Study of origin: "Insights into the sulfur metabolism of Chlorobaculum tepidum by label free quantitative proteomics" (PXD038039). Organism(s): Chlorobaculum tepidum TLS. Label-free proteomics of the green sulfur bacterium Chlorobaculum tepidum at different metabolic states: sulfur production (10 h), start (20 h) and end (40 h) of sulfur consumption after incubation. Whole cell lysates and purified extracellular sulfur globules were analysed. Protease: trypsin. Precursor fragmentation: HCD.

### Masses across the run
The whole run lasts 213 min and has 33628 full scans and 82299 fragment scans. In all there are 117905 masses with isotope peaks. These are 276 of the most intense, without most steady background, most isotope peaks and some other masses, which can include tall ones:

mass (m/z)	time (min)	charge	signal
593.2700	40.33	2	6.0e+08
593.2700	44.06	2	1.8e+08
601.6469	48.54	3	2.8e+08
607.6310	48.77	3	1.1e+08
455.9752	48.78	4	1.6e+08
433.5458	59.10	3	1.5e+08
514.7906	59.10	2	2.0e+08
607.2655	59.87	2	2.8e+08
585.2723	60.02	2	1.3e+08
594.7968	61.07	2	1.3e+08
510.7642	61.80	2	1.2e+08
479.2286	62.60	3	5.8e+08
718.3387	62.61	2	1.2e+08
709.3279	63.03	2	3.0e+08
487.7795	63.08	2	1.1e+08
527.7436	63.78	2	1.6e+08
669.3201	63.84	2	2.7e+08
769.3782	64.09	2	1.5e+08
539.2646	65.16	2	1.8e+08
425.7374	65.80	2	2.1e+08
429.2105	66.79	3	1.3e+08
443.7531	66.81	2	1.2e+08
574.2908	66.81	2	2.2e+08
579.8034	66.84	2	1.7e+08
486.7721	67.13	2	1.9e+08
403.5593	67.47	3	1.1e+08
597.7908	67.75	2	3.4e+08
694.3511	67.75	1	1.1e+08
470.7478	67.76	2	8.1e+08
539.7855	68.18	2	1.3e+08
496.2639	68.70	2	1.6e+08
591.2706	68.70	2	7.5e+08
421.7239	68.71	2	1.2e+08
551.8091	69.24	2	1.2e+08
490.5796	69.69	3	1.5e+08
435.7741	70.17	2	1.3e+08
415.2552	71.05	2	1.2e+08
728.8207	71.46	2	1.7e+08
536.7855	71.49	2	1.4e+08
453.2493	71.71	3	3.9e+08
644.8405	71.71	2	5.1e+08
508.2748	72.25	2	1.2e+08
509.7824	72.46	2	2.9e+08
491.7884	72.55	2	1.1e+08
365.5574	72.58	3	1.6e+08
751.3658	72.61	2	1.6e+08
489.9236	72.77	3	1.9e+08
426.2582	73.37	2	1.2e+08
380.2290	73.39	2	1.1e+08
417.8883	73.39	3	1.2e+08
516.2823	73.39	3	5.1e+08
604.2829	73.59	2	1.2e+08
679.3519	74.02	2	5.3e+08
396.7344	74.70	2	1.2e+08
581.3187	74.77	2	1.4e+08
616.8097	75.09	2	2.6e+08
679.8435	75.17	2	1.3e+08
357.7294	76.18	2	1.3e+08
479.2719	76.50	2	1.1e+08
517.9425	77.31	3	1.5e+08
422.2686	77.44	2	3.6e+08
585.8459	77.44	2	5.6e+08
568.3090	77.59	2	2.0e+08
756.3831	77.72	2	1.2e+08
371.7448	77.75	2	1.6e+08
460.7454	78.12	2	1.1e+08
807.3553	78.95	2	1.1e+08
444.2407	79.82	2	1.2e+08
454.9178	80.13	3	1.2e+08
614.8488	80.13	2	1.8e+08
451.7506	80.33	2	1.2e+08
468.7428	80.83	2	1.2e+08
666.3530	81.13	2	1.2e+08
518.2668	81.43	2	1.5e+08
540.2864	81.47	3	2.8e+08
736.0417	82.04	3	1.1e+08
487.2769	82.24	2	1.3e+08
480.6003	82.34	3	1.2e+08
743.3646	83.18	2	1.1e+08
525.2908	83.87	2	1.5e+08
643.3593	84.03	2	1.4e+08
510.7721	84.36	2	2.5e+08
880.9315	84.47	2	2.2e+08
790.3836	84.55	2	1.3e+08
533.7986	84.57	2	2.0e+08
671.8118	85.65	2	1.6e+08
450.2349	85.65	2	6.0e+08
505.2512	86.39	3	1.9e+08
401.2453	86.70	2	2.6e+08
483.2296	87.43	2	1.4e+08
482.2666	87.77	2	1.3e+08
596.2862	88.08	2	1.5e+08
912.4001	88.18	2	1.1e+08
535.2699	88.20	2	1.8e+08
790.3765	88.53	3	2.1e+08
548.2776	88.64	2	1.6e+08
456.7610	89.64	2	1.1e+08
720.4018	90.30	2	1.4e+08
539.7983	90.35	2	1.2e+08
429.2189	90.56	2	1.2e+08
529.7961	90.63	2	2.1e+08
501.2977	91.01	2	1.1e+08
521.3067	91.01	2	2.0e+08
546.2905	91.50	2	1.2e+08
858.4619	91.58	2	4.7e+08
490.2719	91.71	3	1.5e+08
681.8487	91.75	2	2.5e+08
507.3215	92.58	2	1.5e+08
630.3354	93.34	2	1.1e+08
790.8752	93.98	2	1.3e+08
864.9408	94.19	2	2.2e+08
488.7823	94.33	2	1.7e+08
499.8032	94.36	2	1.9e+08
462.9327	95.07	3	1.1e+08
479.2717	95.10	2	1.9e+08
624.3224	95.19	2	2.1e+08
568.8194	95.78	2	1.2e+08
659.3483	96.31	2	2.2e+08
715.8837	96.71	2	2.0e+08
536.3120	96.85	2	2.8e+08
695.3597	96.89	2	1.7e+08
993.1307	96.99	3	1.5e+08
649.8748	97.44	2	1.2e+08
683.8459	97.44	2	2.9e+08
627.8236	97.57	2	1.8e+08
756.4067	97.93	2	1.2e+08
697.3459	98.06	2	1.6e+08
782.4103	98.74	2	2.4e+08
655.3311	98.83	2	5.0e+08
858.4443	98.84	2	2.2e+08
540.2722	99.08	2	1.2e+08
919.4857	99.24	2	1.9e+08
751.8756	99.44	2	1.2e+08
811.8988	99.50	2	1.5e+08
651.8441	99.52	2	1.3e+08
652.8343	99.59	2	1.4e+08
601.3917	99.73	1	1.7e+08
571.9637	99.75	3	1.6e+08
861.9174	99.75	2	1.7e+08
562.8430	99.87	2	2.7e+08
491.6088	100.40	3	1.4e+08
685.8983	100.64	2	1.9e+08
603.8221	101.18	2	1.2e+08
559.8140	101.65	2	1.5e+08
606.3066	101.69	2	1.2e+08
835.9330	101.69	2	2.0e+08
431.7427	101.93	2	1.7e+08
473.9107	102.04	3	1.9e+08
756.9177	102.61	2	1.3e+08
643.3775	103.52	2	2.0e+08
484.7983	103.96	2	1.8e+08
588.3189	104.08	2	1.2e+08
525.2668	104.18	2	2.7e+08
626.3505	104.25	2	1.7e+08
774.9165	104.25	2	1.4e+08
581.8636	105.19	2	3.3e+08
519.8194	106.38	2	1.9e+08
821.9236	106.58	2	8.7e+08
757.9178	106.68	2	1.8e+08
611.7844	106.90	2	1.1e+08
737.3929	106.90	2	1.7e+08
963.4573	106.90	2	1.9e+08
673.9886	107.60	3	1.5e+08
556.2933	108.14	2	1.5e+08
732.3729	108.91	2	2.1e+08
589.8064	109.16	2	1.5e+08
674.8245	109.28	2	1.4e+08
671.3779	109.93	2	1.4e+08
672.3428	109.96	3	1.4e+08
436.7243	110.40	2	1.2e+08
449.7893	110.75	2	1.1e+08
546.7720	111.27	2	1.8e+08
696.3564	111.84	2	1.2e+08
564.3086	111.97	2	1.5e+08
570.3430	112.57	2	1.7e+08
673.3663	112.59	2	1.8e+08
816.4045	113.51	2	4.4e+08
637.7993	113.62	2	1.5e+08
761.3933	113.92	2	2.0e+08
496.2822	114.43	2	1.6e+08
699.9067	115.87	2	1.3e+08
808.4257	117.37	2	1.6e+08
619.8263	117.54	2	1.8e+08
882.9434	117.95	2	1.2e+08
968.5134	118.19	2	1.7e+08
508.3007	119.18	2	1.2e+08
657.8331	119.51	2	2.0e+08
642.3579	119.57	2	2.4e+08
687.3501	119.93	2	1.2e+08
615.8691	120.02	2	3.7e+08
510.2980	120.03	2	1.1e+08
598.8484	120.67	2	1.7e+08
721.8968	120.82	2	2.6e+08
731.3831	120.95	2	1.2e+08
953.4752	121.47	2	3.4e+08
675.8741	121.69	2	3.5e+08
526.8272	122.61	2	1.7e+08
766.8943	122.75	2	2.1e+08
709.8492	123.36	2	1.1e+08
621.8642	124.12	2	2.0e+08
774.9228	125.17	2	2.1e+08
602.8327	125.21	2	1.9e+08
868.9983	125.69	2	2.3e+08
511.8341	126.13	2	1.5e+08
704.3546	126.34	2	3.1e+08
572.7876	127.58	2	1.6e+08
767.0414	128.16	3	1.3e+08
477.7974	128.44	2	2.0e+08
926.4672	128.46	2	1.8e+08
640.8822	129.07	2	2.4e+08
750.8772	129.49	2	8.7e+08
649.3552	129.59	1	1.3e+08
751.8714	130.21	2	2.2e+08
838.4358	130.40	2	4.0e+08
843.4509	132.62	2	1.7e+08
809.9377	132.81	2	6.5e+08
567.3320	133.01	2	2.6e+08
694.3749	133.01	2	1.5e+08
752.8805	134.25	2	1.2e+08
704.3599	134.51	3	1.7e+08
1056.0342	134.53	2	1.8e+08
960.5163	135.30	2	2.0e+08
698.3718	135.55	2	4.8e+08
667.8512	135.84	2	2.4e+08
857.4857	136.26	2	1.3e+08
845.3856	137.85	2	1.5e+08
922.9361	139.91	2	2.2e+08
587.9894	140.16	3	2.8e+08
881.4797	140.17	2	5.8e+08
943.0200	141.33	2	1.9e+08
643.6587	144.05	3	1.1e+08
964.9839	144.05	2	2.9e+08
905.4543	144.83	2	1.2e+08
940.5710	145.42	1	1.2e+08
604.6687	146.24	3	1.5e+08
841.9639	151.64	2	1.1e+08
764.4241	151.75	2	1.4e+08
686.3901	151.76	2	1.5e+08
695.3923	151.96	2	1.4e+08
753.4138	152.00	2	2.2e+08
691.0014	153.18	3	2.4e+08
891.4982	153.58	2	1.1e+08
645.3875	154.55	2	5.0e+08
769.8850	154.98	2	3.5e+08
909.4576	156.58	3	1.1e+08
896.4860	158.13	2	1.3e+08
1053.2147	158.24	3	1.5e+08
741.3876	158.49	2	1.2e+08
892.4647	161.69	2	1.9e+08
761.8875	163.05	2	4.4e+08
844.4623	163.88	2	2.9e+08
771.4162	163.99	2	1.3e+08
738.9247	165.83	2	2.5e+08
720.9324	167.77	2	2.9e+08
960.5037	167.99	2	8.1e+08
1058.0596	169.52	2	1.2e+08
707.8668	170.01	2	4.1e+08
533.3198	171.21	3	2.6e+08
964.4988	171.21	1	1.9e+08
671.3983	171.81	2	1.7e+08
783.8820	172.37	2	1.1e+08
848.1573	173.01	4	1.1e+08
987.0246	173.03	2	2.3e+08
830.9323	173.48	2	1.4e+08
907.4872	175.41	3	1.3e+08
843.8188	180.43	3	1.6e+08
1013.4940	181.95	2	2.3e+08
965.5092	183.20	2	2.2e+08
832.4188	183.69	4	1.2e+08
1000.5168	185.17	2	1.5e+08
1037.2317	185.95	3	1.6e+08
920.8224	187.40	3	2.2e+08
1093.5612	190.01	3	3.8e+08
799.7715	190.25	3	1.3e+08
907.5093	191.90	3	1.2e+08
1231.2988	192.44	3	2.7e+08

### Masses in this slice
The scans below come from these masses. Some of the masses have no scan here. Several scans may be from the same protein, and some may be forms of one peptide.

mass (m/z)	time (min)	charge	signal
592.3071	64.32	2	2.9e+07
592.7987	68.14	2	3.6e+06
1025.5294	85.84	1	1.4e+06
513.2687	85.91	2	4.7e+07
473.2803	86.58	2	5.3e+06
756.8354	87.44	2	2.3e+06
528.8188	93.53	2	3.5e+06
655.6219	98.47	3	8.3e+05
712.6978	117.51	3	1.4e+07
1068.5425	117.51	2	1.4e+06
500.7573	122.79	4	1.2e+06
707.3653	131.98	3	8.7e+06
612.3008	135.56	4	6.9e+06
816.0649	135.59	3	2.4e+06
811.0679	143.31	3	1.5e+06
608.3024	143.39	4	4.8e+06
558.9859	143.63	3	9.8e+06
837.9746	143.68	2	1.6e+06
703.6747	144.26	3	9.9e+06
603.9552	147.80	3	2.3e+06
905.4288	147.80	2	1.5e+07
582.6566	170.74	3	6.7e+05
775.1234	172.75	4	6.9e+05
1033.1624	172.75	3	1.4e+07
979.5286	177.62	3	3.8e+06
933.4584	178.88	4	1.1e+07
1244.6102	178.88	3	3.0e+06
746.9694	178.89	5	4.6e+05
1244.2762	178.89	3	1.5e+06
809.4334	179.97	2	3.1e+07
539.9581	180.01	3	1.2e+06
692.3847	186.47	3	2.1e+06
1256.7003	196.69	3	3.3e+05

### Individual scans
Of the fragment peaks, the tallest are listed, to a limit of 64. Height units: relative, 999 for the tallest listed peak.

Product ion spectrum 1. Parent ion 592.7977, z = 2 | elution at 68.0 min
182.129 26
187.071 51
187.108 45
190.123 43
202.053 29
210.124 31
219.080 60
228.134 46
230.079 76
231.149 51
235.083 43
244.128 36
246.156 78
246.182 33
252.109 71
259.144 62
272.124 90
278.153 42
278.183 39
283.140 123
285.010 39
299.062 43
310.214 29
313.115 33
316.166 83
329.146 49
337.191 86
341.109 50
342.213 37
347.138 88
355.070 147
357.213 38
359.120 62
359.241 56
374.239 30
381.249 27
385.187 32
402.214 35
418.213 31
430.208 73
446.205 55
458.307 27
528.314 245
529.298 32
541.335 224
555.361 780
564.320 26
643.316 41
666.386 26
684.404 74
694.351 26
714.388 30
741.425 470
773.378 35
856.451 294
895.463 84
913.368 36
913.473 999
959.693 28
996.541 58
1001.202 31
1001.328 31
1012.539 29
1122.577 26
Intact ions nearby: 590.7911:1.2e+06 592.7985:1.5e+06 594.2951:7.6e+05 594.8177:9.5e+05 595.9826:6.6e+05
First choice: GDVGN[+0.9840]GEPVLAR (99%)
From: Riboflavin biosynthesis protein RibBA (ribBA, Q8KC35)
Assignments: {"internal GE": 187.071, "internal GN[+0.9840]G": 230.079, "a3": 244.128, "y2": 246.156, "b3": 272.124, "internal PVL": 310.214, "b4": 329.146, "y3-NH3": 342.213, "internal GN[+0.9840]GE": 359.120, "y3": 359.241, "internal PVLA": 381.249, "y4": 458.307, "y5": 555.361, "y6": 684.404, "y7": 741.425, "y8": 856.451, "y9-H2O": 895.463, "y9": 913.473, "y10": 1012.539}

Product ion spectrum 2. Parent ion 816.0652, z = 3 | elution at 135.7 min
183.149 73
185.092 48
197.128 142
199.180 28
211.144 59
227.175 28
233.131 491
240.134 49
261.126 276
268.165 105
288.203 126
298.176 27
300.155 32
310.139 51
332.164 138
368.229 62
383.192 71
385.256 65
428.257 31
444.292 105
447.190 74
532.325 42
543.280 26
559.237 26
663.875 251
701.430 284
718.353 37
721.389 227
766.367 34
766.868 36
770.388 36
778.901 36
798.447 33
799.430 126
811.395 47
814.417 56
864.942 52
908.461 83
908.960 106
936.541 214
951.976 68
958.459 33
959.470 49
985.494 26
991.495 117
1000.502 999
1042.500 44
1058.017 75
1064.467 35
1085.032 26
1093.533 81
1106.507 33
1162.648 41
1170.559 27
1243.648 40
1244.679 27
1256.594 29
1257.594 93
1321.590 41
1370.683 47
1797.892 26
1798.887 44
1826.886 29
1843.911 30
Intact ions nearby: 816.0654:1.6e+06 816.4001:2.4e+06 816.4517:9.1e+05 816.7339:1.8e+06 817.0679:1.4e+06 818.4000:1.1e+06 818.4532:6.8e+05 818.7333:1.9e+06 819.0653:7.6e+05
First choice: M[+15.9949]LADPSSTADDFSRPGHIFPLR (99%)
From: Riboflavin biosynthesis protein RibBA (ribBA, Q8KC35)
Assignments: {"internal PL-CO": 183.149, "internal PS": 185.092, "b2-CH4SO": 197.128, "internal PL": 211.144, "a2": 233.131, "b2": 261.126, "b3-CH4SO": 268.165, "y2": 288.203, "internal LAD": 300.155, "b3": 332.164, "y3-NH3": 368.229, "b4-CH4SO": 383.192, "y3": 385.256, "b4": 447.190, "y4": 532.325, "internal PSSTAD": 559.237, "y11 2+": 663.875, "y12 2+": 721.389, "y13-NH3 2+": 770.388, "y13 2+": 778.901, "y14 2+": 814.417, "y15 2+": 864.942, "y16 2+": 908.461, "y16 2+ isotope": 908.960, "y8": 936.541, "y17 2+": 951.976, "y18-H2O 2+": 991.495, "y18 2+": 1000.502, "y19 2+": 1058.017, "y20 2+": 1093.533, "y10-NH3": 1162.648, "y16-H2O": 1797.892, "y16-NH3": 1798.887}

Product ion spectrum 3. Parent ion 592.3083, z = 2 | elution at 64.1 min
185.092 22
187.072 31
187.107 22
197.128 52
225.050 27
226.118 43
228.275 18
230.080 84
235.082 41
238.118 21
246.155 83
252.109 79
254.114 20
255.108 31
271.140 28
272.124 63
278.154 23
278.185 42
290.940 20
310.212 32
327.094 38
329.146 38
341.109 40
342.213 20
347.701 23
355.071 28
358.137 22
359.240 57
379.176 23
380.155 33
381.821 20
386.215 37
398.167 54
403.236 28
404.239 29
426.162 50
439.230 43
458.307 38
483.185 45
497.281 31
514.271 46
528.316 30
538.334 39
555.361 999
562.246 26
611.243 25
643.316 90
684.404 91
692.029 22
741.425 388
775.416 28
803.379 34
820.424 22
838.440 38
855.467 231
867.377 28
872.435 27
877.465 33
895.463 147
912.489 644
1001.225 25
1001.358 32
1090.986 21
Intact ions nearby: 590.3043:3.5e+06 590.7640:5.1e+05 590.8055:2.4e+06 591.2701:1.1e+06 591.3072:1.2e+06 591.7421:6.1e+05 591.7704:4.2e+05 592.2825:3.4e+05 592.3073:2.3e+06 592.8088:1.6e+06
Against scan 1, this peptide measures about 0.98 Da lighter. The peaks in common include that scan's b3, b4, y2, y3, y4, y5, y6 and y7. Moved by the same mass: scan 1's y8 to 855.467, y9 to 912.489.
First choice: GDVGNGEPVLAR (99%)
From: Riboflavin biosynthesis protein RibBA (ribBA, Q8KC35)
Assignments: {"internal GE": 187.072, "internal PV": 197.128, "y2": 246.155, "b3-H2O": 254.114, "internal VGN": 271.140, "b3": 272.124, "internal PVL": 310.212, "b4": 329.146, "y3-NH3": 342.213, "internal GNGE": 358.137, "y3": 359.240, "internal NGEP": 398.167, "b5-NH3": 426.162, "y4": 458.307, "b6-NH3": 483.185, "y10-H2O 2+": 497.281, "y5-NH3": 538.334, "y5": 555.361, "b7-H2O": 611.243, "y6": 684.404, "y7": 741.425, "y8-NH3": 838.440, "y8": 855.467, "y9-NH3": 895.463, "y9": 912.489}

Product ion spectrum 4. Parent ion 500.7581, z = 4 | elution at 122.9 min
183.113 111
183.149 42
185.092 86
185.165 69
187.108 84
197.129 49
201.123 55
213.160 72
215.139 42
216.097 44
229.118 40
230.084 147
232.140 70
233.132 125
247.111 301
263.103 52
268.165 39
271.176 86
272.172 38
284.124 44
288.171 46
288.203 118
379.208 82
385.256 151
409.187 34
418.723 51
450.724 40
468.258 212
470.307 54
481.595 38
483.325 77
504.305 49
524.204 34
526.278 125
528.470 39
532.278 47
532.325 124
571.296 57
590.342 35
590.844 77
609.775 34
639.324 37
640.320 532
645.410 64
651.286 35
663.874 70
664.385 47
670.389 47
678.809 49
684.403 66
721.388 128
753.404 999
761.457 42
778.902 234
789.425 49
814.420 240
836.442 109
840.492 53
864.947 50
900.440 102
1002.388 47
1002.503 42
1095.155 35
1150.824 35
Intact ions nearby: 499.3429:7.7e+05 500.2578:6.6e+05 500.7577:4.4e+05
Relative to scan 2, this peptide measures about 446.17 Da lighter. The peaks in common include scan 2's y2, y3, y4, y11 2+, y12 2+, y13 2+, y14 2+ and y15 2+.
First choice: PSSTADDFSRPGHIFPLR (90%)
From: Riboflavin biosynthesis protein RibBA (ribBA, Q8KC35)
Assignments: {"b2": 185.092, "y2-NH3": 271.176, "y2": 288.203, "y3": 385.256, "y4": 532.325, "y10 2+": 590.342, "b12 2+": 609.775, "y5": 645.410, "y11 2+": 663.874, "y12 2+": 721.388, "y13 2+": 778.902, "y14 2+": 814.420, "y15 2+": 864.947}

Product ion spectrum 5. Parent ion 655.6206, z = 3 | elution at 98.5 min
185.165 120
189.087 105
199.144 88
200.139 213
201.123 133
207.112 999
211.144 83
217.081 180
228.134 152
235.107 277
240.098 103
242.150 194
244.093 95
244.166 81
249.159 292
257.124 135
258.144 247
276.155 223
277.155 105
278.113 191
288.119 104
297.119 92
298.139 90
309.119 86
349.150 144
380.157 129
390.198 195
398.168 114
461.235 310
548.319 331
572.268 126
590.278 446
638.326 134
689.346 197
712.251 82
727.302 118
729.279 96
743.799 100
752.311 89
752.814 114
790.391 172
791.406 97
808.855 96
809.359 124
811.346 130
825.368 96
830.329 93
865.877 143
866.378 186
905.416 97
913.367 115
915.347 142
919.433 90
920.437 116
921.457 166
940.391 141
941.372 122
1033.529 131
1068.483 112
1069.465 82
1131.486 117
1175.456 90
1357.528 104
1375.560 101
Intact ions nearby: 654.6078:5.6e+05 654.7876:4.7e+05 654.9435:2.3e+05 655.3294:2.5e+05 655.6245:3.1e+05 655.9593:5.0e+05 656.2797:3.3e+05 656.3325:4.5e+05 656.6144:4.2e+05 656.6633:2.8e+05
First choice: AYNLQDEGFDTVEANEK and a sodium ion in place of a proton (+21.982 Da), position not fixed by the fragments (90%)
From: Riboflavin biosynthesis protein RibBA (ribBA, Q8KC35)
Assignments: {"internal DT-CO": 189.087, "internal NL-CO": 200.139, "internal TV": 201.123, "a2": 207.112, "internal DT": 217.081, "internal NL": 228.134, "b2": 235.107, "internal LQ": 242.150, "internal NE": 244.093, "y2-H2O": 258.144, "y2": 276.155, "internal YN": 278.113, "b3": 349.150, "y3": 390.198, "y4": 461.235, "y5-H2O": 572.268, "y5": 590.278, "y6": 689.346, "b6": 727.302, "y13-NH3 2+": 743.799, "y13 2+": 752.311, "y13 2+ isotope": 752.814, "y7": 790.391, "y14 2+": 808.855, "y14 2+ isotope": 809.359, "y15 2+": 865.877, "y15 2+ isotope": 866.378, "y8": 905.416, "b8": 913.367, "b10": 1175.456}

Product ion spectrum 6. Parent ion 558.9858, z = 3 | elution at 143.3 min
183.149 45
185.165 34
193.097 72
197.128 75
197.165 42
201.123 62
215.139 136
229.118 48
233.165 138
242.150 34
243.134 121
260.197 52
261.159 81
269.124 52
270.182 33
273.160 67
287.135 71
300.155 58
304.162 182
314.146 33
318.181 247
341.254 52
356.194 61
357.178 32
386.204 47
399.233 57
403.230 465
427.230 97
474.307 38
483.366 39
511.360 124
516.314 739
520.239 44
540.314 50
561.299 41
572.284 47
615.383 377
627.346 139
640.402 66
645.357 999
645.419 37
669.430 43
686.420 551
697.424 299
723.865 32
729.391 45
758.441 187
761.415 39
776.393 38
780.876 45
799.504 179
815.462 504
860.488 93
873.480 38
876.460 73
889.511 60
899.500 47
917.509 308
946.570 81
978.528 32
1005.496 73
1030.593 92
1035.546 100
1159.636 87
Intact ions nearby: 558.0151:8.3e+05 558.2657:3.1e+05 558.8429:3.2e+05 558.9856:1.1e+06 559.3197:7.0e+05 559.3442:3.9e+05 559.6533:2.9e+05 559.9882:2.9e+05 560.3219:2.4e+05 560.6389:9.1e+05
First choice: KIVGLEGYGLEIVER (99%)
From: Riboflavin biosynthesis protein RibBA (ribBA, Q8KC35)
Assignments: {"internal VE-CO": 201.123, "internal LE-CO": 215.139, "internal VE": 229.118, "internal LE": 243.134, "internal IVG": 270.182, "y2-NH3": 287.135, "internal GLE": 300.155, "y2": 304.162, "b3": 341.254, "internal GLEG": 357.178, "y3-NH3": 386.204, "y7-H2O 2+": 399.233, "y3": 403.230, "a5": 483.366, "b5": 511.360, "y4": 516.314, "y5-H2O": 627.346, "b6": 640.402, "y5": 645.357, "a7": 669.430, "b7": 697.424, "y6": 758.441, "y7": 815.462, "b8": 860.488, "a9": 889.511, "b9-H2O": 899.500, "b9": 917.509, "y8": 978.528, "b10": 1030.593, "y9": 1035.546, "b11": 1159.636}
Looks chimeric with: GLFLAGGGALIK (2+), giving y2 260.197, b3 318.181, y7 615.383, y8 686.420, y9 799.504, y10 946.570

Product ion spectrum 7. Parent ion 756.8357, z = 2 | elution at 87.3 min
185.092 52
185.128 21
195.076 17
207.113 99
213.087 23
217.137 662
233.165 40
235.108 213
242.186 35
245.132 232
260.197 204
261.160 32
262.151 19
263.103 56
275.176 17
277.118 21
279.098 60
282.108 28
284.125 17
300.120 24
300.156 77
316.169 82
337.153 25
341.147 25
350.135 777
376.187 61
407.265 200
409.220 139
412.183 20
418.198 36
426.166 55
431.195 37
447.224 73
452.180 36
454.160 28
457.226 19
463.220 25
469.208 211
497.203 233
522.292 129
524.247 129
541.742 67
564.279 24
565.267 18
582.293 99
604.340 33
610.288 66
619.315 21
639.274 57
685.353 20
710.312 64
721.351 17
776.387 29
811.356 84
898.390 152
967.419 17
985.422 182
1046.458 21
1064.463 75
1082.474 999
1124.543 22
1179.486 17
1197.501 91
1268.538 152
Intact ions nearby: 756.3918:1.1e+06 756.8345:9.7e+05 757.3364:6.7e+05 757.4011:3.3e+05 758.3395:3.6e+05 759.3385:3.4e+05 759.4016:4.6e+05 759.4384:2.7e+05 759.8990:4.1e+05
First choice: MLADPSSTADDFSR (99%)
From: Riboflavin biosynthesis protein RibBA (ribBA, Q8KC35)
Assignments: {"internal PS": 185.092, "internal LA": 185.128, "internal FS-CO": 207.113, "internal DP": 213.087, "a2": 217.137, "internal FS": 235.108, "b2": 245.132, "y2": 262.151, "internal DF": 263.103, "internal DPS-H2O": 282.108, "internal ADP": 284.125, "internal DPS": 300.120, "internal LAD": 300.156, "b3": 316.169, "internal DFS": 350.135, "y3": 409.220, "b4": 431.195, "y4": 524.247, "y10 2+": 541.742, "y5": 639.274, "y6": 710.312, "y7": 811.356, "y8": 898.390, "y9-H2O": 967.419, "y9": 985.422, "y10-H2O": 1064.463, "y10": 1082.474, "y11-H2O": 1179.486, "y11": 1197.501, "y12": 1268.538}

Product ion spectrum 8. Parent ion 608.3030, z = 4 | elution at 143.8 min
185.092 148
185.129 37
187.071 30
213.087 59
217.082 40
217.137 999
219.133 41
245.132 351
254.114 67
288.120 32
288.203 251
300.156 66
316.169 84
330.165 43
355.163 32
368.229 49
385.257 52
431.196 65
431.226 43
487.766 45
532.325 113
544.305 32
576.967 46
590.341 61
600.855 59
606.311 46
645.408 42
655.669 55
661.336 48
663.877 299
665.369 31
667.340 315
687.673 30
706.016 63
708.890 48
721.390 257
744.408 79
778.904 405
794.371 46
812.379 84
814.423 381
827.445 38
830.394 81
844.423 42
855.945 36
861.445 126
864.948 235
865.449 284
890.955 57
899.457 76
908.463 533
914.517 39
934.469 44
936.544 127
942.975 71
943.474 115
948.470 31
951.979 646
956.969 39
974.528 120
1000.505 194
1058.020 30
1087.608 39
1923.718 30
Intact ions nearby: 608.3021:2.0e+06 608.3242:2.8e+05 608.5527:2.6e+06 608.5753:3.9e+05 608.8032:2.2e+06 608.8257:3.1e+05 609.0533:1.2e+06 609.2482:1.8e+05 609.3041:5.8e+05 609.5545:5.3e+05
Relative to scan 2, the neutral mass is about 15.99 Da lighter. The peaks in common include scan 2's y12 2+, y13 2+, y14 2+, y15 2+, y16 2+, y17 2+, y18 2+ and y19 2+. Moved by the same mass: scan 2's b2 to 245.132, b3 to 316.169, b4 to 431.196.
First choice: MLADPSSTADDFSRPGHIFPLR (99%)
From: Riboflavin biosynthesis protein RibBA (ribBA, Q8KC35)
Assignments: {"internal PS": 185.092, "internal LA": 185.129, "internal AD": 187.071, "internal DP": 213.087, "a2": 217.137, "b2": 245.132, "internal TAD": 288.120, "y2": 288.203, "internal LAD": 300.156, "b3": 316.169, "y3-NH3": 368.229, "y3": 385.257, "b4": 431.196, "y4": 532.325, "y15 3+": 576.967, "y10 2+": 590.341, "y5": 645.408, "y11 2+": 663.877, "y18 3+": 667.340, "y12 2+": 721.390, "y13 2+": 778.904, "y14 2+": 814.423, "y15-H2O 2+": 855.945, "y15 2+": 864.948, "y15 2+ isotope": 865.449, "y16-H2O 2+": 899.457, "y16 2+": 908.463, "y8": 936.544, "y17-H2O 2+": 942.975, "y17-NH3 2+": 943.474, "y17 2+": 951.979, "y18 2+": 1000.505, "y19 2+": 1058.020}
Looks chimeric with: EALKADDSIASELLLNSEKDIR (4+), giving b8 830.394, y7 861.445, y8 974.528, y9 1087.608

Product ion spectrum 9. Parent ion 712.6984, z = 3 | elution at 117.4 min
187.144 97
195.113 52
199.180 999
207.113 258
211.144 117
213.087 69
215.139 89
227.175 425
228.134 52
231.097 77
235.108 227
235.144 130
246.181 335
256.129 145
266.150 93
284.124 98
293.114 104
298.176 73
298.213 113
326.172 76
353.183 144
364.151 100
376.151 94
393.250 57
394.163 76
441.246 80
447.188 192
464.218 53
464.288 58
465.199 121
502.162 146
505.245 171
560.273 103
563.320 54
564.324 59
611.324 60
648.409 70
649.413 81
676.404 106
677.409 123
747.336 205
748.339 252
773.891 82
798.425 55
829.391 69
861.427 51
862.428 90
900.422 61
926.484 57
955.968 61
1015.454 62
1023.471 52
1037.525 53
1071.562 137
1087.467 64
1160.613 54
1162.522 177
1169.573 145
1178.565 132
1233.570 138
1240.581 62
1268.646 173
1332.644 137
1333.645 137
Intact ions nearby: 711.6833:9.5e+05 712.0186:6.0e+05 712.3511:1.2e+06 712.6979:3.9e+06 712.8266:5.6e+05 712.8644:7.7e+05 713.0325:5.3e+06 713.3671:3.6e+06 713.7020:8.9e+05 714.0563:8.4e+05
First choice: LIAYETIVDQQNHM[+15.9949]AFVK (99%)
From: Riboflavin biosynthesis protein RibBA (ribBA, Q8KC35)
Assignments: {"a2": 199.180, "b2": 227.175, "y2": 246.181, "b3": 298.213, "internal AYE": 364.151, "internal YET-H2O": 376.151, "y3": 393.250, "internal YET": 394.163, "y4": 464.288, "internal AYET": 465.199, "y5": 611.324, "y13 2+": 773.891, "y7-CH4SO": 798.425, "y7": 862.428, "y8-CH4SO": 926.484, "y10-CH4SO": 1169.573, "y10": 1233.570, "y11-CH4SO": 1268.646, "y11": 1332.644, "y11 isotope": 1333.645}
Looks chimeric with: YVFDATGYGFER (2+), giving y7 829.391, y8 900.422, y9 1015.454, y10 1162.522

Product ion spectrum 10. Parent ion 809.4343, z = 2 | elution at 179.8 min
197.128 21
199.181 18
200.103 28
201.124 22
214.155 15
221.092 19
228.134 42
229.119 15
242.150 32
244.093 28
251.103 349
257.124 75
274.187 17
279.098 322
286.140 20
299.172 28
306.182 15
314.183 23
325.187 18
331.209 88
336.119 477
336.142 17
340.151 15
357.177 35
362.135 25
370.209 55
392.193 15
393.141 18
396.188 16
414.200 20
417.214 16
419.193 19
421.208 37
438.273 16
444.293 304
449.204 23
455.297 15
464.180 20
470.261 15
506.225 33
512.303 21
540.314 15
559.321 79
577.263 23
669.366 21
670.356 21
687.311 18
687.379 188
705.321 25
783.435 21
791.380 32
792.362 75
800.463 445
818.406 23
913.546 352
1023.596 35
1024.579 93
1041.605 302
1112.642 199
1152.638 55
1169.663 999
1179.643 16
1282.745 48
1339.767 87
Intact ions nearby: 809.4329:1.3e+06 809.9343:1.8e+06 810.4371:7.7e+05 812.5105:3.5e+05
First choice: DYGIGAQILQDLGVR (99%)
From: Riboflavin biosynthesis protein RibBA (ribBA, Q8KC35)
Assignments: {"internal AQ": 200.103, "internal DL-CO": 201.124, "internal QI-CO": 214.155, "internal YG": 221.092, "internal GIG": 228.134, "internal DL": 229.119, "internal QI": 242.150, "internal QD": 244.093, "a2": 251.103, "internal GAQ": 257.124, "y2": 274.187, "b2": 279.098, "internal DLG": 286.140, "internal GIGA": 299.172, "y3-NH3": 314.183, "y3": 331.209, "b3": 336.119, "internal LQD": 357.177, "internal IGAQ": 370.209, "internal QDLG": 414.200, "a4": 421.208, "y4": 444.293, "b4": 449.204, "internal ILQD": 470.261, "b5": 506.225, "y9-H2O 2+": 512.303, "y5": 559.321, "b6": 577.263, "y6-H2O": 669.366, "y6-NH3": 670.356, "b7-H2O": 687.311, "y6": 687.379, "b7": 705.321, "y7-NH3": 783.435, "y7": 800.463, "b8": 818.406, "y8": 913.546, "y9-H2O": 1023.596, "y9-NH3": 1024.579, "y9": 1041.605, "y10": 1112.642, "y11-NH3": 1152.638, "y11": 1169.663, "y12": 1282.745, "y13": 1339.767}

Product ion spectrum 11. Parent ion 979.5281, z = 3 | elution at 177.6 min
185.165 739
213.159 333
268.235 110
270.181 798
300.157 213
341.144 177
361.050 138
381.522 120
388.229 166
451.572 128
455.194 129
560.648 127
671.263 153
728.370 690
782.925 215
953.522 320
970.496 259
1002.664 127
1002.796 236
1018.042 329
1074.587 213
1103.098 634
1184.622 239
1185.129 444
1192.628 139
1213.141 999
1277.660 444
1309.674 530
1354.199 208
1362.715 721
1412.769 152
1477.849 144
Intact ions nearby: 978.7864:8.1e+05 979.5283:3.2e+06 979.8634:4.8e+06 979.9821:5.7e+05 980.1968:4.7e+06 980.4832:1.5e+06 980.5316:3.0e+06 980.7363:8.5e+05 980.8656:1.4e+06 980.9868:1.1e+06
First choice: IVGLEGYGLEIVERVPLEIEPNEVNR (99%)
From: Riboflavin biosynthesis protein RibBA (ribBA, Q8KC35)
Assignments: {"a2": 185.165, "b2": 213.159, "b3": 270.181, "internal GLE": 300.157, "internal EPN": 341.144, "y3": 388.229, "y6": 728.370, "y13 2+": 782.925, "y16 2+": 953.522, "y8": 970.496, "y17 2+": 1018.042, "y18 2+": 1074.587, "y19 2+": 1103.098, "y20 2+": 1184.622, "y20 2+ isotope": 1185.129, "y21 2+": 1213.141, "y22 2+": 1277.660, "y11": 1309.674, "y24-NH3 2+": 1354.199, "y24 2+": 1362.715}

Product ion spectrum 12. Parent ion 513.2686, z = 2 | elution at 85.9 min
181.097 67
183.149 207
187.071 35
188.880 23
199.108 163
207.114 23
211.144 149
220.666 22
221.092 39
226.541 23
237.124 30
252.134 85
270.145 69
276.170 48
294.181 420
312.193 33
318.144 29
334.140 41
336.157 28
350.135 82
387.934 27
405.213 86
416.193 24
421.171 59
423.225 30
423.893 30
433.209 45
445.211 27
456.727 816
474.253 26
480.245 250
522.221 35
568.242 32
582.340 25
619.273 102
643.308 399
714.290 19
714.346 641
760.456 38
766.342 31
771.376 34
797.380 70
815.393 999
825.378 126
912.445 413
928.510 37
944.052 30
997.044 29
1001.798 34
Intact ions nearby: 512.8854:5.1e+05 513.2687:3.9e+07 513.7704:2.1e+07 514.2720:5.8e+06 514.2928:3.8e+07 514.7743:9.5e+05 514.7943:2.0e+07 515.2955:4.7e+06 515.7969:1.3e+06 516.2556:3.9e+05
First choice: LPTAYGEFK (99%)
From: Riboflavin biosynthesis protein RibBA (ribBA, Q8KC35)
Assignments: {"internal PT-H2O": 181.097, "a2": 183.149, "internal GE": 187.071, "internal PT": 199.108, "b2": 211.144, "internal YG": 221.092, "internal PTA-H2O": 252.134, "internal PTA": 270.145, "y2-H2O": 276.170, "y2": 294.181, "b3": 312.193, "internal TAY-H2O": 318.144, "internal GEF": 334.140, "internal TAY": 336.157, "internal YGE": 350.135, "y3-H2O": 405.213, "internal AYGE": 421.171, "y3": 423.225, "internal PTAY": 433.209, "y8 2+": 456.727, "y4": 480.245, "internal PTAYGE": 619.273, "y5": 643.308, "y6": 714.346, "y7-H2O": 797.380, "y7": 815.393, "y8": 912.445}

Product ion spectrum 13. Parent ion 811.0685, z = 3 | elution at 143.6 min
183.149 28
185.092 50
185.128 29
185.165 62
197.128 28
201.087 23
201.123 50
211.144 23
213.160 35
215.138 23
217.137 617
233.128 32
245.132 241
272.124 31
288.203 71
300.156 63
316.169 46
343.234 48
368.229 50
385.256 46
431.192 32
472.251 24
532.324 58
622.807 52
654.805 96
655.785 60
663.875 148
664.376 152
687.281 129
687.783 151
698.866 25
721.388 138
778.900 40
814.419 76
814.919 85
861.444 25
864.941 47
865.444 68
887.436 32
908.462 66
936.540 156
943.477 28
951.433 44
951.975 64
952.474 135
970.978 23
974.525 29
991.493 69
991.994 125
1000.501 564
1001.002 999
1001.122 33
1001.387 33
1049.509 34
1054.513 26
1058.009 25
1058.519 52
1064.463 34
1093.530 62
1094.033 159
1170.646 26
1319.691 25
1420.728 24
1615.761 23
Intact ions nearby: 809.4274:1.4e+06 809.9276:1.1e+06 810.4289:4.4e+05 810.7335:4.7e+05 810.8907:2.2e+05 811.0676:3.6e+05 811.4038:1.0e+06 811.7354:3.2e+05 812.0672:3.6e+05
First choice: MLADPSSTADDFSRPGHIFPLR selected as M+1 (99%)
From: Riboflavin biosynthesis protein RibBA (ribBA, Q8KC35)
Assignments: {"internal PL-CO": 183.149, "internal PS": 185.092, "internal LA": 185.128, "internal PL": 211.144, "a2": 217.137, "b2": 245.132, "internal PSS": 272.124, "y2": 288.203, "internal LAD": 300.156, "b3": 316.169, "y3-NH3": 368.229, "y3": 385.256, "b4": 431.192, "y4": 532.324, "y11 2+": 663.875, "y11 2+ isotope": 664.376, "y12 2+": 721.388, "y13 2+": 778.900, "y14 2+": 814.419, "y14 2+ isotope": 814.919, "y15 2+": 864.941, "y15 2+ isotope": 865.444, "y16 2+": 908.462, "y8": 936.540, "y17 2+": 951.975, "y17 2+ isotope": 952.474, "y18-H2O 2+": 991.493, "y18-NH3 2+": 991.994, "y18 2+": 1000.501, "y18 2+ isotope": 1001.002, "y19-NH3 2+": 1049.509, "y19 2+": 1058.009, "y19 2+ isotope": 1058.519, "y20 2+": 1093.530, "y20 2+ isotope": 1094.033}

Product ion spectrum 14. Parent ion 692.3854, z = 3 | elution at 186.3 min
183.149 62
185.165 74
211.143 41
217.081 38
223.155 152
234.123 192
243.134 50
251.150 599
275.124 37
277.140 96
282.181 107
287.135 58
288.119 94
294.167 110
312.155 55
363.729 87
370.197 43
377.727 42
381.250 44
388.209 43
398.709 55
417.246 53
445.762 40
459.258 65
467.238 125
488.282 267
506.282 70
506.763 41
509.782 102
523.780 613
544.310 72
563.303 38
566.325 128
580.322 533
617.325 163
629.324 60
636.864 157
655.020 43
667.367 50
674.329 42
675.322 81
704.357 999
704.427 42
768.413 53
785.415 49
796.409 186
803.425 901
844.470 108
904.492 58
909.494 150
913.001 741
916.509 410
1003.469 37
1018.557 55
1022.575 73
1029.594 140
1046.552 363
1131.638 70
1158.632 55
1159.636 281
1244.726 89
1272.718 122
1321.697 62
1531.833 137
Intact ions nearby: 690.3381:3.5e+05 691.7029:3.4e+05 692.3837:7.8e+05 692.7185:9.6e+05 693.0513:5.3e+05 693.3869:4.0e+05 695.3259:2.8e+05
First choice: LHHRPLYELLVSEALER (99%)
From: Uncharacterized protein (CT2101, Q8KAQ5)
Assignments: {"internal PL-CO": 183.149, "internal PL": 211.143, "internal SE": 217.081, "a2": 223.155, "internal EL": 243.134, "b2": 251.150, "internal HH": 275.124, "y2-NH3": 287.135, "internal SEA": 288.119, "internal HR": 294.167, "b3-H2O": 370.197, "b6 2+": 377.727, "b3": 388.209, "y3": 417.246, "b7 2+": 459.258, "y4": 488.282, "b8 2+": 523.780, "b4": 544.310, "b9 2+": 580.322, "y5": 617.325, "b10 2+": 636.864, "y6": 704.357, "y7-H2O": 785.415, "y7": 803.425, "y14 2+": 844.470, "y15-NH3 2+": 904.492, "y15 2+": 913.001, "y8": 916.509, "a8": 1018.557, "y9": 1029.594, "b8": 1046.552, "a9": 1131.638, "y10": 1158.632, "b9": 1159.636, "a10": 1244.726, "b10": 1272.718, "y11": 1321.697, "y13": 1531.833}

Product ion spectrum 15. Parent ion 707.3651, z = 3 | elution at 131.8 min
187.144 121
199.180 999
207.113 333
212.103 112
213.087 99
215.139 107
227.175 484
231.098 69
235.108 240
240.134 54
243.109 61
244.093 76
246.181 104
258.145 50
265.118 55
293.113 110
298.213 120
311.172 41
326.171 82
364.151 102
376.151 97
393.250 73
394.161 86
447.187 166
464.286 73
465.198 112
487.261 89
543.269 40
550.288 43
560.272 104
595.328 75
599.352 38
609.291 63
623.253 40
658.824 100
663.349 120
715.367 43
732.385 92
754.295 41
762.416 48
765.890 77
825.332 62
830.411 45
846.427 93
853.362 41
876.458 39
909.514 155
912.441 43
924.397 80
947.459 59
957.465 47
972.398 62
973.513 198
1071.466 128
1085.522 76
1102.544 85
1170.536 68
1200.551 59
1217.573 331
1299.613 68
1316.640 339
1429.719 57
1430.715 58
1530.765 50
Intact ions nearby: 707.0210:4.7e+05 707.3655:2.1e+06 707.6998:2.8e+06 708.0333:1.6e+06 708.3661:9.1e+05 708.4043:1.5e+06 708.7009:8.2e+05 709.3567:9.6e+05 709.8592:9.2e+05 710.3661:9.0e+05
Compared with scan 9, the neutral mass is about 16.00 Da lighter. Shared peaks include scan 9's b2, b3, y2, y3 and y4. Moved by the same mass, divided by the ion's charge: scan 9's y5 to 595.328, y7 to 846.427, y10 to 1217.573, y11 to 1316.640, y13 2+ to 765.890.
First choice: LIAYETIVDQQNHMAFVK (99%)
From: Riboflavin biosynthesis protein RibBA (ribBA, Q8KC35)
Assignments: {"internal TI-CO": 187.144, "a2": 199.180, "internal AY-CO": 207.113, "internal ET-H2O": 213.087, "internal TI": 215.139, "b2": 227.175, "internal ET": 231.098, "internal AY": 235.108, "internal QN": 243.109, "internal DQ": 244.093, "y2": 246.181, "internal YE-CO": 265.118, "internal YE": 293.113, "b3": 298.213, "internal AYE": 364.151, "internal YET-H2O": 376.151, "y3": 393.250, "internal YET": 394.161, "y4": 464.286, "internal AYET": 465.198, "y5": 595.328, "y10 2+": 609.291, "y11 2+": 658.824, "y12 2+": 715.367, "y6": 732.385, "y13 2+": 765.890, "y14 2+": 830.411, "y7": 846.427, "y16 2+": 947.459, "y8-NH3": 957.465, "y9-NH3": 1085.522, "y9": 1102.544, "y10-NH3": 1200.551, "y10": 1217.573, "y11-NH3": 1299.613, "y11": 1316.640, "y12": 1429.719, "y12 isotope": 1430.715, "y13": 1530.765}

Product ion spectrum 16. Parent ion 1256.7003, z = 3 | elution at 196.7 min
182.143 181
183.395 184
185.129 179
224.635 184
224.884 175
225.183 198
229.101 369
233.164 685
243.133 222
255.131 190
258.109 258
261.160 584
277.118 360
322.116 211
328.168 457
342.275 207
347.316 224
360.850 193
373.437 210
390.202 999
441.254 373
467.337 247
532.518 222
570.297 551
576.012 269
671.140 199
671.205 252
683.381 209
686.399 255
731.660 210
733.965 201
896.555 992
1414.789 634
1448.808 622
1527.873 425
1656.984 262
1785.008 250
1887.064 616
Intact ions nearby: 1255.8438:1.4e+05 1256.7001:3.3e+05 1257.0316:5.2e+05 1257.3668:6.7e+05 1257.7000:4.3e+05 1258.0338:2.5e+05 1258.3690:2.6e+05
First choice: IFELAGELPMVIEIVDITEKIEEFLPVVEALLR (60%)
From: Uncharacterized protein (CT2101, Q8KAQ5), if the peptide is right
Assignments: {"a2": 233.164, "internal AGE": 258.109, "b2": 261.160, "internal PMV": 328.168, "b3": 390.202, "internal LPMV": 441.254, "internal PMVIE": 570.297, "internal PMVIEI": 683.381, "y8": 896.555, "y12": 1414.789, "y13": 1527.873, "y15": 1785.008}

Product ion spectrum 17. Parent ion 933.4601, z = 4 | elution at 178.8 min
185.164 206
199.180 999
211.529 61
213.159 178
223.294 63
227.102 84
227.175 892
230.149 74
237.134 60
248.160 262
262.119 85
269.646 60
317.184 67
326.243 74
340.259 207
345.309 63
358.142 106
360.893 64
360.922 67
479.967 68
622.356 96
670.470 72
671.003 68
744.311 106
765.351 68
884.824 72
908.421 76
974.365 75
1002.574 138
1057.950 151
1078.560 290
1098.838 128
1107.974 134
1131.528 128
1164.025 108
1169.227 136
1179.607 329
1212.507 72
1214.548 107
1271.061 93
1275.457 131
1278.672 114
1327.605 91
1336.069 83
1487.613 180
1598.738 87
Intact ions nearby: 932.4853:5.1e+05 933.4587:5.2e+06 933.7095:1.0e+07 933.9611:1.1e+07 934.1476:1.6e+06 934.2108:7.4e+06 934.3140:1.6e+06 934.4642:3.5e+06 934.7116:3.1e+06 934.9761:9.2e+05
First choice: LIIVVDDEDREDEGDFIAAAEHVTPEMVNFITK (90%)
From: Riboflavin biosynthesis protein RibBA (ribBA, Q8KC35)
Assignments: {"internal IV-CO": 185.164, "a2": 199.180, "internal IV": 213.159, "internal PE": 227.102, "b2": 227.175, "y2-H2O": 230.149, "internal HV": 237.134, "y2": 248.160, "internal NF": 262.119, "internal IIV": 326.243, "b3": 340.259, "internal PEM": 358.142, "y5": 622.356, "y9": 1078.560, "y10": 1179.607, "y11": 1278.672, "b14": 1598.738}

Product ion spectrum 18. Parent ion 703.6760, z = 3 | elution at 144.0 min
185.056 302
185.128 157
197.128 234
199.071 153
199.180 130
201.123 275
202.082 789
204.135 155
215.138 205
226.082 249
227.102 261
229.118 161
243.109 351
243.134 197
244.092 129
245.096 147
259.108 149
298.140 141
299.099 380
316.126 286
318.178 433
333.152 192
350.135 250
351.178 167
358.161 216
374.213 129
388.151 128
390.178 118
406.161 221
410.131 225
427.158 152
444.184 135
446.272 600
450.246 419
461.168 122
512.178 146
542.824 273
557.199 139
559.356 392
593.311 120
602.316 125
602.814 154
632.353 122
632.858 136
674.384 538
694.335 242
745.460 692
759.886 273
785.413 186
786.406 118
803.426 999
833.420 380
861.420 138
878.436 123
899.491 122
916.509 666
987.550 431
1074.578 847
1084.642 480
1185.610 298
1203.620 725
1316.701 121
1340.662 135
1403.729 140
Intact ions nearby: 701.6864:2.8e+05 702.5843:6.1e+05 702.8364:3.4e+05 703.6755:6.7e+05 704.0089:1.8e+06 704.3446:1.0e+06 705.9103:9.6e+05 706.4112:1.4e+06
First choice: SNNQFDSIESAIEDIKNGK (99%)
From: Riboflavin biosynthesis protein RibBA (ribBA, Q8KC35)
Assignments: {"b2-NH3": 185.056, "internal AI": 185.128, "internal SI": 201.123, "b2": 202.082, "y2": 204.135, "internal IE-CO": 215.138, "internal DI": 229.118, "internal NQ": 243.109, "internal IE": 243.134, "b3-NH3": 299.099, "b3": 316.126, "y3": 318.178, "internal FDS": 350.135, "internal IED": 358.161, "internal NQF": 390.178, "b4-NH3": 427.158, "b4": 444.184, "y4": 446.272, "y8-NH3 2+": 450.246, "y5": 559.356, "y11-H2O 2+": 593.311, "y11 2+": 602.316, "y11 2+ isotope": 602.814, "y6": 674.384, "y14 2+": 759.886, "y7-H2O": 785.413, "y7-NH3": 786.406, "y7": 803.426, "y15 2+": 833.420, "y8-NH3": 899.491, "y8": 916.509, "y9": 987.550, "y10": 1074.578, "y11-H2O": 1185.610, "y11": 1203.620, "y12": 1316.701, "y13": 1403.729}

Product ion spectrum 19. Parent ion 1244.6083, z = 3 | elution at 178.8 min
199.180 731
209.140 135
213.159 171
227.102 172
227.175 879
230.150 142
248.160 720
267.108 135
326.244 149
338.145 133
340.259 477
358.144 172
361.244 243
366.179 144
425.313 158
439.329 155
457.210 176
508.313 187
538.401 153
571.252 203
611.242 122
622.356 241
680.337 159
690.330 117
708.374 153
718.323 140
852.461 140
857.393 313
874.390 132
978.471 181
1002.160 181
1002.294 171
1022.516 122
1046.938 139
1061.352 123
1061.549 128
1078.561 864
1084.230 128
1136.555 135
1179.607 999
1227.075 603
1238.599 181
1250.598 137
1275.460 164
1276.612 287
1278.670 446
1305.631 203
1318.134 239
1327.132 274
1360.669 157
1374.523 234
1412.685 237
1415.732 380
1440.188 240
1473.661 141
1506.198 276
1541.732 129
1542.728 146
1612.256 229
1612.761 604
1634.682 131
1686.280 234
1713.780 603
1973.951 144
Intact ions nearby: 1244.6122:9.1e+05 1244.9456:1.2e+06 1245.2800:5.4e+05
First choice: LIIVVDDEDREDEGDFIAAAEHVTPEMVNFITK selected as M+1 (99%)
From: Riboflavin biosynthesis protein RibBA (ribBA, Q8KC35)
Assignments: {"a2": 199.180, "internal IV": 213.159, "internal PE": 227.102, "b2": 227.175, "y2-H2O": 230.150, "y2": 248.160, "internal EH": 267.108, "internal IIV": 326.244, "internal AEH": 338.145, "b3": 340.259, "internal PEM": 358.144, "y3": 361.244, "internal EHV": 366.179, "internal IIVV": 425.313, "b4": 439.329, "internal PEMV": 457.210, "y4": 508.313, "b5": 538.401, "internal PEMVN": 571.252, "y5": 622.356, "y12 2+": 708.374, "internal PEMVNF": 718.323, "y7": 852.461, "b15 2+": 857.393, "b17-H2O 2+": 978.471, "y9": 1078.561, "y10": 1179.607, "b22 2+": 1227.075, "precursor-NH3 3+": 1238.599, "b23 2+": 1276.612, "y11": 1278.670, "b24-H2O 2+": 1318.134, "b24 2+": 1327.132, "b12": 1412.685, "y12": 1415.732, "b26 2+": 1440.188, "b13": 1541.732, "b13 isotope": 1542.728, "b29 2+": 1612.256, "b29 2+ isotope": 1612.761, "b15": 1713.780}

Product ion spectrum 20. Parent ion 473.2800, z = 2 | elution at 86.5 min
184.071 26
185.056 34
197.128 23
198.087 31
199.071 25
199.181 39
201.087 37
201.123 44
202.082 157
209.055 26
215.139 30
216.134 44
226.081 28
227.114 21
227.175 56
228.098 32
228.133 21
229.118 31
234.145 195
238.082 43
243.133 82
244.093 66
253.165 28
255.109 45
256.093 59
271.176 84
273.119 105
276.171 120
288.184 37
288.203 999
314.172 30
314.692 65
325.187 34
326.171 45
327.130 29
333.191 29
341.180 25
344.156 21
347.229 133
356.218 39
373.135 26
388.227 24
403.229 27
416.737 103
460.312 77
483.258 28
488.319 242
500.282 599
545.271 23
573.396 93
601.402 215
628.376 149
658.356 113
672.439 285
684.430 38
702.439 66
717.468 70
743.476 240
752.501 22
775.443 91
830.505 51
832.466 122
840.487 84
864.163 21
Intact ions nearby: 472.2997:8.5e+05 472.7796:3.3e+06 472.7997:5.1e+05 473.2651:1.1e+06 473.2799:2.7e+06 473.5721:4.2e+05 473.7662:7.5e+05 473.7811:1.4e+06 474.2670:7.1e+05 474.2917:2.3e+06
First choice: LGFKPDLR (99%)
From: Riboflavin biosynthesis protein RibBA (ribBA, Q8KC35)
Assignments: {"internal DL-CO": 201.123, "internal DL": 229.118, "y2-NH3": 271.176, "internal FK": 276.171, "y2": 288.203, "y5 2+": 314.692, "internal PDL": 326.171, "internal GFK": 333.191, "internal KPD": 341.180, "y6 2+": 388.227, "y3": 403.229, "y7 2+": 416.737, "y4-NH3": 483.258, "y4": 500.282, "y5": 628.376, "b6": 658.356, "y6": 775.443, "y7": 832.466}
Looks chimeric with: NSAAISIIR (2+), giving b2 202.082, b3 273.119, b4 344.156, y4 488.319, y5 601.402, y6 672.439, y7 743.476, y8 830.505

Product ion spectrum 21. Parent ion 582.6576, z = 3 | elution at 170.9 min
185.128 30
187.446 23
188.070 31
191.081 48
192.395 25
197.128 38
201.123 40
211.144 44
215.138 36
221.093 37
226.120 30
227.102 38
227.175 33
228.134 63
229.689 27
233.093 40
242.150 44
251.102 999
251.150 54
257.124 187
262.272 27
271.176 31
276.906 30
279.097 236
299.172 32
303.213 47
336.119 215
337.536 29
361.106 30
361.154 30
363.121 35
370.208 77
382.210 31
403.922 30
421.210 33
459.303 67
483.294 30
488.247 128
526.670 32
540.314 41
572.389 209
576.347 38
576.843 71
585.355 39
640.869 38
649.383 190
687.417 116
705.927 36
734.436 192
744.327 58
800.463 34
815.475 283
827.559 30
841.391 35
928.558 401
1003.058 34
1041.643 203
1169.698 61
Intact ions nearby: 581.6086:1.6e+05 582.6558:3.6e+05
Compared with scan 10, the neutral mass is about 128.10 Da heavier. Recurring here: scan 10's b2 and b3. Moved by the same mass: scan 10's y3 to 459.303 (y4 here), y4 to 572.389 (y5 here), y5 to 687.417 (y6 here), y6 to 815.475 (y7 here), y7 to 928.558 (y8 here).
First choice: DYGIGAQILQDLGVRK (99%)
From: Riboflavin biosynthesis protein RibBA (ribBA, Q8KC35)
Assignments: {"internal YG": 221.093, "internal IL": 227.175, "internal GIG": 228.134, "internal QI": 242.150, "a2": 251.102, "internal GAQ": 257.124, "b2": 279.097, "internal GIGA": 299.172, "y2": 303.213, "b3": 336.119, "internal IGAQ": 370.208, "y4": 459.303, "internal QILQ": 483.294, "y5": 572.389, "y10-H2O 2+": 576.347, "y10-NH3 2+": 576.843, "y10 2+": 585.355, "y12-NH3 2+": 640.869, "y12 2+": 649.383, "y6": 687.417, "y13 2+": 705.927, "y14 2+": 734.436, "y7": 815.475, "y8": 928.558, "y9": 1041.643, "y10": 1169.698}

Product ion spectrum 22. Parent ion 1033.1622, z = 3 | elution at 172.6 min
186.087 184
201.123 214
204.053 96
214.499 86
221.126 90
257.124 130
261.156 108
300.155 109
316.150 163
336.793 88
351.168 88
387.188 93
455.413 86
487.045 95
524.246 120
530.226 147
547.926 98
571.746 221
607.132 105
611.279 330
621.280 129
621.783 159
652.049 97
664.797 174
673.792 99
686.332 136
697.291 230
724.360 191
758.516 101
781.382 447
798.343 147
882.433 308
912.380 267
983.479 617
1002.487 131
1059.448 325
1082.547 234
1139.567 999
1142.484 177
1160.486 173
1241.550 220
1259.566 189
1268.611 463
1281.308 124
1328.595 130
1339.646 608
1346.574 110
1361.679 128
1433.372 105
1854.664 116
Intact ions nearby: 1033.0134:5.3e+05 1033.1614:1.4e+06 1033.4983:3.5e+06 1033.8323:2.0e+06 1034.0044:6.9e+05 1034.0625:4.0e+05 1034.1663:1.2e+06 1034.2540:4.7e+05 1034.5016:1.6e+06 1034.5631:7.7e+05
First choice: NTSQHETNFTVSIDAIAEGVTTGISAYDR (99%)
From: Riboflavin biosynthesis protein RibBA (ribBA, Q8KC35)
Assignments: {"internal TV": 201.123, "internal IDA": 300.155, "internal SID": 316.150, "internal SIDA": 387.188, "y4": 524.246, "b9 2+": 530.226, "b10-H2O 2+": 571.746, "y5": 611.279, "b11-H2O 2+": 621.280, "b11-H2O 2+ isotope": 621.783, "b12-H2O 2+": 664.797, "b6": 697.291, "y6": 724.360, "y7": 781.382, "b7": 798.343, "y8": 882.433, "b8": 912.380, "y9": 983.479, "b9": 1059.448, "y10": 1082.547, "y11": 1139.567, "b10-H2O": 1142.484, "b10": 1160.486, "b11-H2O": 1241.550, "b11": 1259.566, "y12": 1268.611, "b12-H2O": 1328.595, "y13": 1339.646}

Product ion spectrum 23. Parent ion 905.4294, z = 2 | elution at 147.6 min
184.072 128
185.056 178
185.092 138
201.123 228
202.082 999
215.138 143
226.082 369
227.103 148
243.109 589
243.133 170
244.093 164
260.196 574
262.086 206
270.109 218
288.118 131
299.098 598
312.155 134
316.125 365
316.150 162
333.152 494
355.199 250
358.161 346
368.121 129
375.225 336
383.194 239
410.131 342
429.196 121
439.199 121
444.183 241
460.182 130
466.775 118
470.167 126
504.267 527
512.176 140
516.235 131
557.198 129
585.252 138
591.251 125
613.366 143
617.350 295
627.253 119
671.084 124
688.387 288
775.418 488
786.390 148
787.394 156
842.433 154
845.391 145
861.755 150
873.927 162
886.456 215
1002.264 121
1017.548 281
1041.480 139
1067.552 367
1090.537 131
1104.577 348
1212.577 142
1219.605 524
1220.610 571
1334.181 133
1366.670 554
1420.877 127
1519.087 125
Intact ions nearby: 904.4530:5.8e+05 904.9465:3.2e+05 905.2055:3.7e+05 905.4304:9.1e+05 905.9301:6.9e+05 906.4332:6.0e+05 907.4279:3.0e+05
Compared with scan 18, the neutral mass is about 299.16 Da lighter. Shared peaks include scan 18's b2, b3 and b4. Shifted by that mass: scan 18's y5 to 260.196 (y2 here), y6 to 375.225 (y3 here), y7 to 504.267 (y4 here), y8 to 617.350 (y5 here), y9 to 688.387 (y6 here).
First choice: SNNQFDSIESAIEDIK (99%)
From: Riboflavin biosynthesis protein RibBA (ribBA, Q8KC35)
Assignments: {"b2-H2O": 184.072, "b2-NH3": 185.056, "internal SI": 201.123, "b2": 202.082, "internal IE-CO": 215.138, "internal NQ": 243.109, "internal IE": 243.133, "y2": 260.196, "internal ESA-H2O": 270.109, "internal ESA": 288.118, "b3-NH3": 299.098, "b3": 316.125, "internal DSI": 316.150, "internal IED": 358.161, "y3": 375.225, "internal AIED": 429.196, "b4": 444.183, "y4": 504.267, "b5": 591.251, "y5": 617.350, "y6": 688.387, "y7": 775.418, "y8-H2O": 886.456, "y9": 1017.548, "y10": 1104.577, "y11": 1219.605, "y11 isotope": 1220.610, "y12": 1366.670}

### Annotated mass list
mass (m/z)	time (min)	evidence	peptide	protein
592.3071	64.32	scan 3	GDVGNGEPVLAR	ribBA
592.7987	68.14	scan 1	GDVGN[+0.9840]GEPVLAR	ribBA
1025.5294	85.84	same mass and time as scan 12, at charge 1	LPTAYGEFK	ribBA
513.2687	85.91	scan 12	LPTAYGEFK	ribBA
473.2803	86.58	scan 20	LGFKPDLR	ribBA
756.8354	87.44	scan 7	MLADPSSTADDFSR	ribBA
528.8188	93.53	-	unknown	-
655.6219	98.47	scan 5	AYNLQDEGFDTVEANEK and a sodium ion in place of a proton (+21.982 Da), position not fixed by the fragments	ribBA
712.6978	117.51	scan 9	LIAYETIVDQQNHM[+15.9949]AFVK	ribBA
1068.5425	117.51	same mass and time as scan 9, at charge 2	LIAYETIVDQQNHM[+15.9949]AFVK	ribBA
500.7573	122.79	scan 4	PSSTADDFSRPGHIFPLR	ribBA
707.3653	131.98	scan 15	LIAYETIVDQQNHMAFVK	ribBA
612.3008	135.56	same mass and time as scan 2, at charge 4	M[+15.9949]LADPSSTADDFSRPGHIFPLR	ribBA
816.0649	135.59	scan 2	M[+15.9949]LADPSSTADDFSRPGHIFPLR	ribBA
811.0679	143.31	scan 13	MLADPSSTADDFSRPGHIFPLR selected as M+1	ribBA
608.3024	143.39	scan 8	MLADPSSTADDFSRPGHIFPLR	ribBA
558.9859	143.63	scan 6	KIVGLEGYGLEIVER	ribBA
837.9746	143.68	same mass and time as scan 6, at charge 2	KIVGLEGYGLEIVER	ribBA
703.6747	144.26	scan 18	SNNQFDSIESAIEDIKNGK	ribBA
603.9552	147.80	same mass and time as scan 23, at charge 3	SNNQFDSIESAIEDIK	ribBA
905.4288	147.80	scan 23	SNNQFDSIESAIEDIK	ribBA
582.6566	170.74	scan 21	DYGIGAQILQDLGVRK	ribBA
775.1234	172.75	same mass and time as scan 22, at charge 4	NTSQHETNFTVSIDAIAEGVTTGISAYDR	ribBA
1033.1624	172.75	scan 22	NTSQHETNFTVSIDAIAEGVTTGISAYDR	ribBA
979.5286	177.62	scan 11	IVGLEGYGLEIVERVPLEIEPNEVNR	ribBA
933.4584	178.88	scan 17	LIIVVDDEDREDEGDFIAAAEHVTPEMVNFITK	ribBA
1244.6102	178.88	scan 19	LIIVVDDEDREDEGDFIAAAEHVTPEMVNFITK selected as M+1	ribBA
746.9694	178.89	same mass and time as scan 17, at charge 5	LIIVVDDEDREDEGDFIAAAEHVTPEMVNFITK	ribBA
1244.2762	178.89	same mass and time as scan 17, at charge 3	LIIVVDDEDREDEGDFIAAAEHVTPEMVNFITK	ribBA
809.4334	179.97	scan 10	DYGIGAQILQDLGVR	ribBA
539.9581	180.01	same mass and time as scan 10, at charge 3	DYGIGAQILQDLGVR	ribBA
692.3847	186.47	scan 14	LHHRPLYELLVSEALER	Uncharacterized protein (Q8KAQ5)
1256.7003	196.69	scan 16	IFELAGELPMVIEIVDITEKIEEFLPVVEALLR (uncertain)	Uncharacterized protein (Q8KAQ5), if the peptide is right

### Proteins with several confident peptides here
- Scans 1, 2, 3, 4, 5, 6, 7, 8, 9, 10, 11, 12, 13, 15, 17, 18, 19, 20, 21, 22 and 23: 16 peptides of Riboflavin biosynthesis protein RibBA (ribBA, Q8KC35). These scans cover residues 3-54, 81-109, 115-136, 219-257, 312-352 and 362-388 of its 427 residues.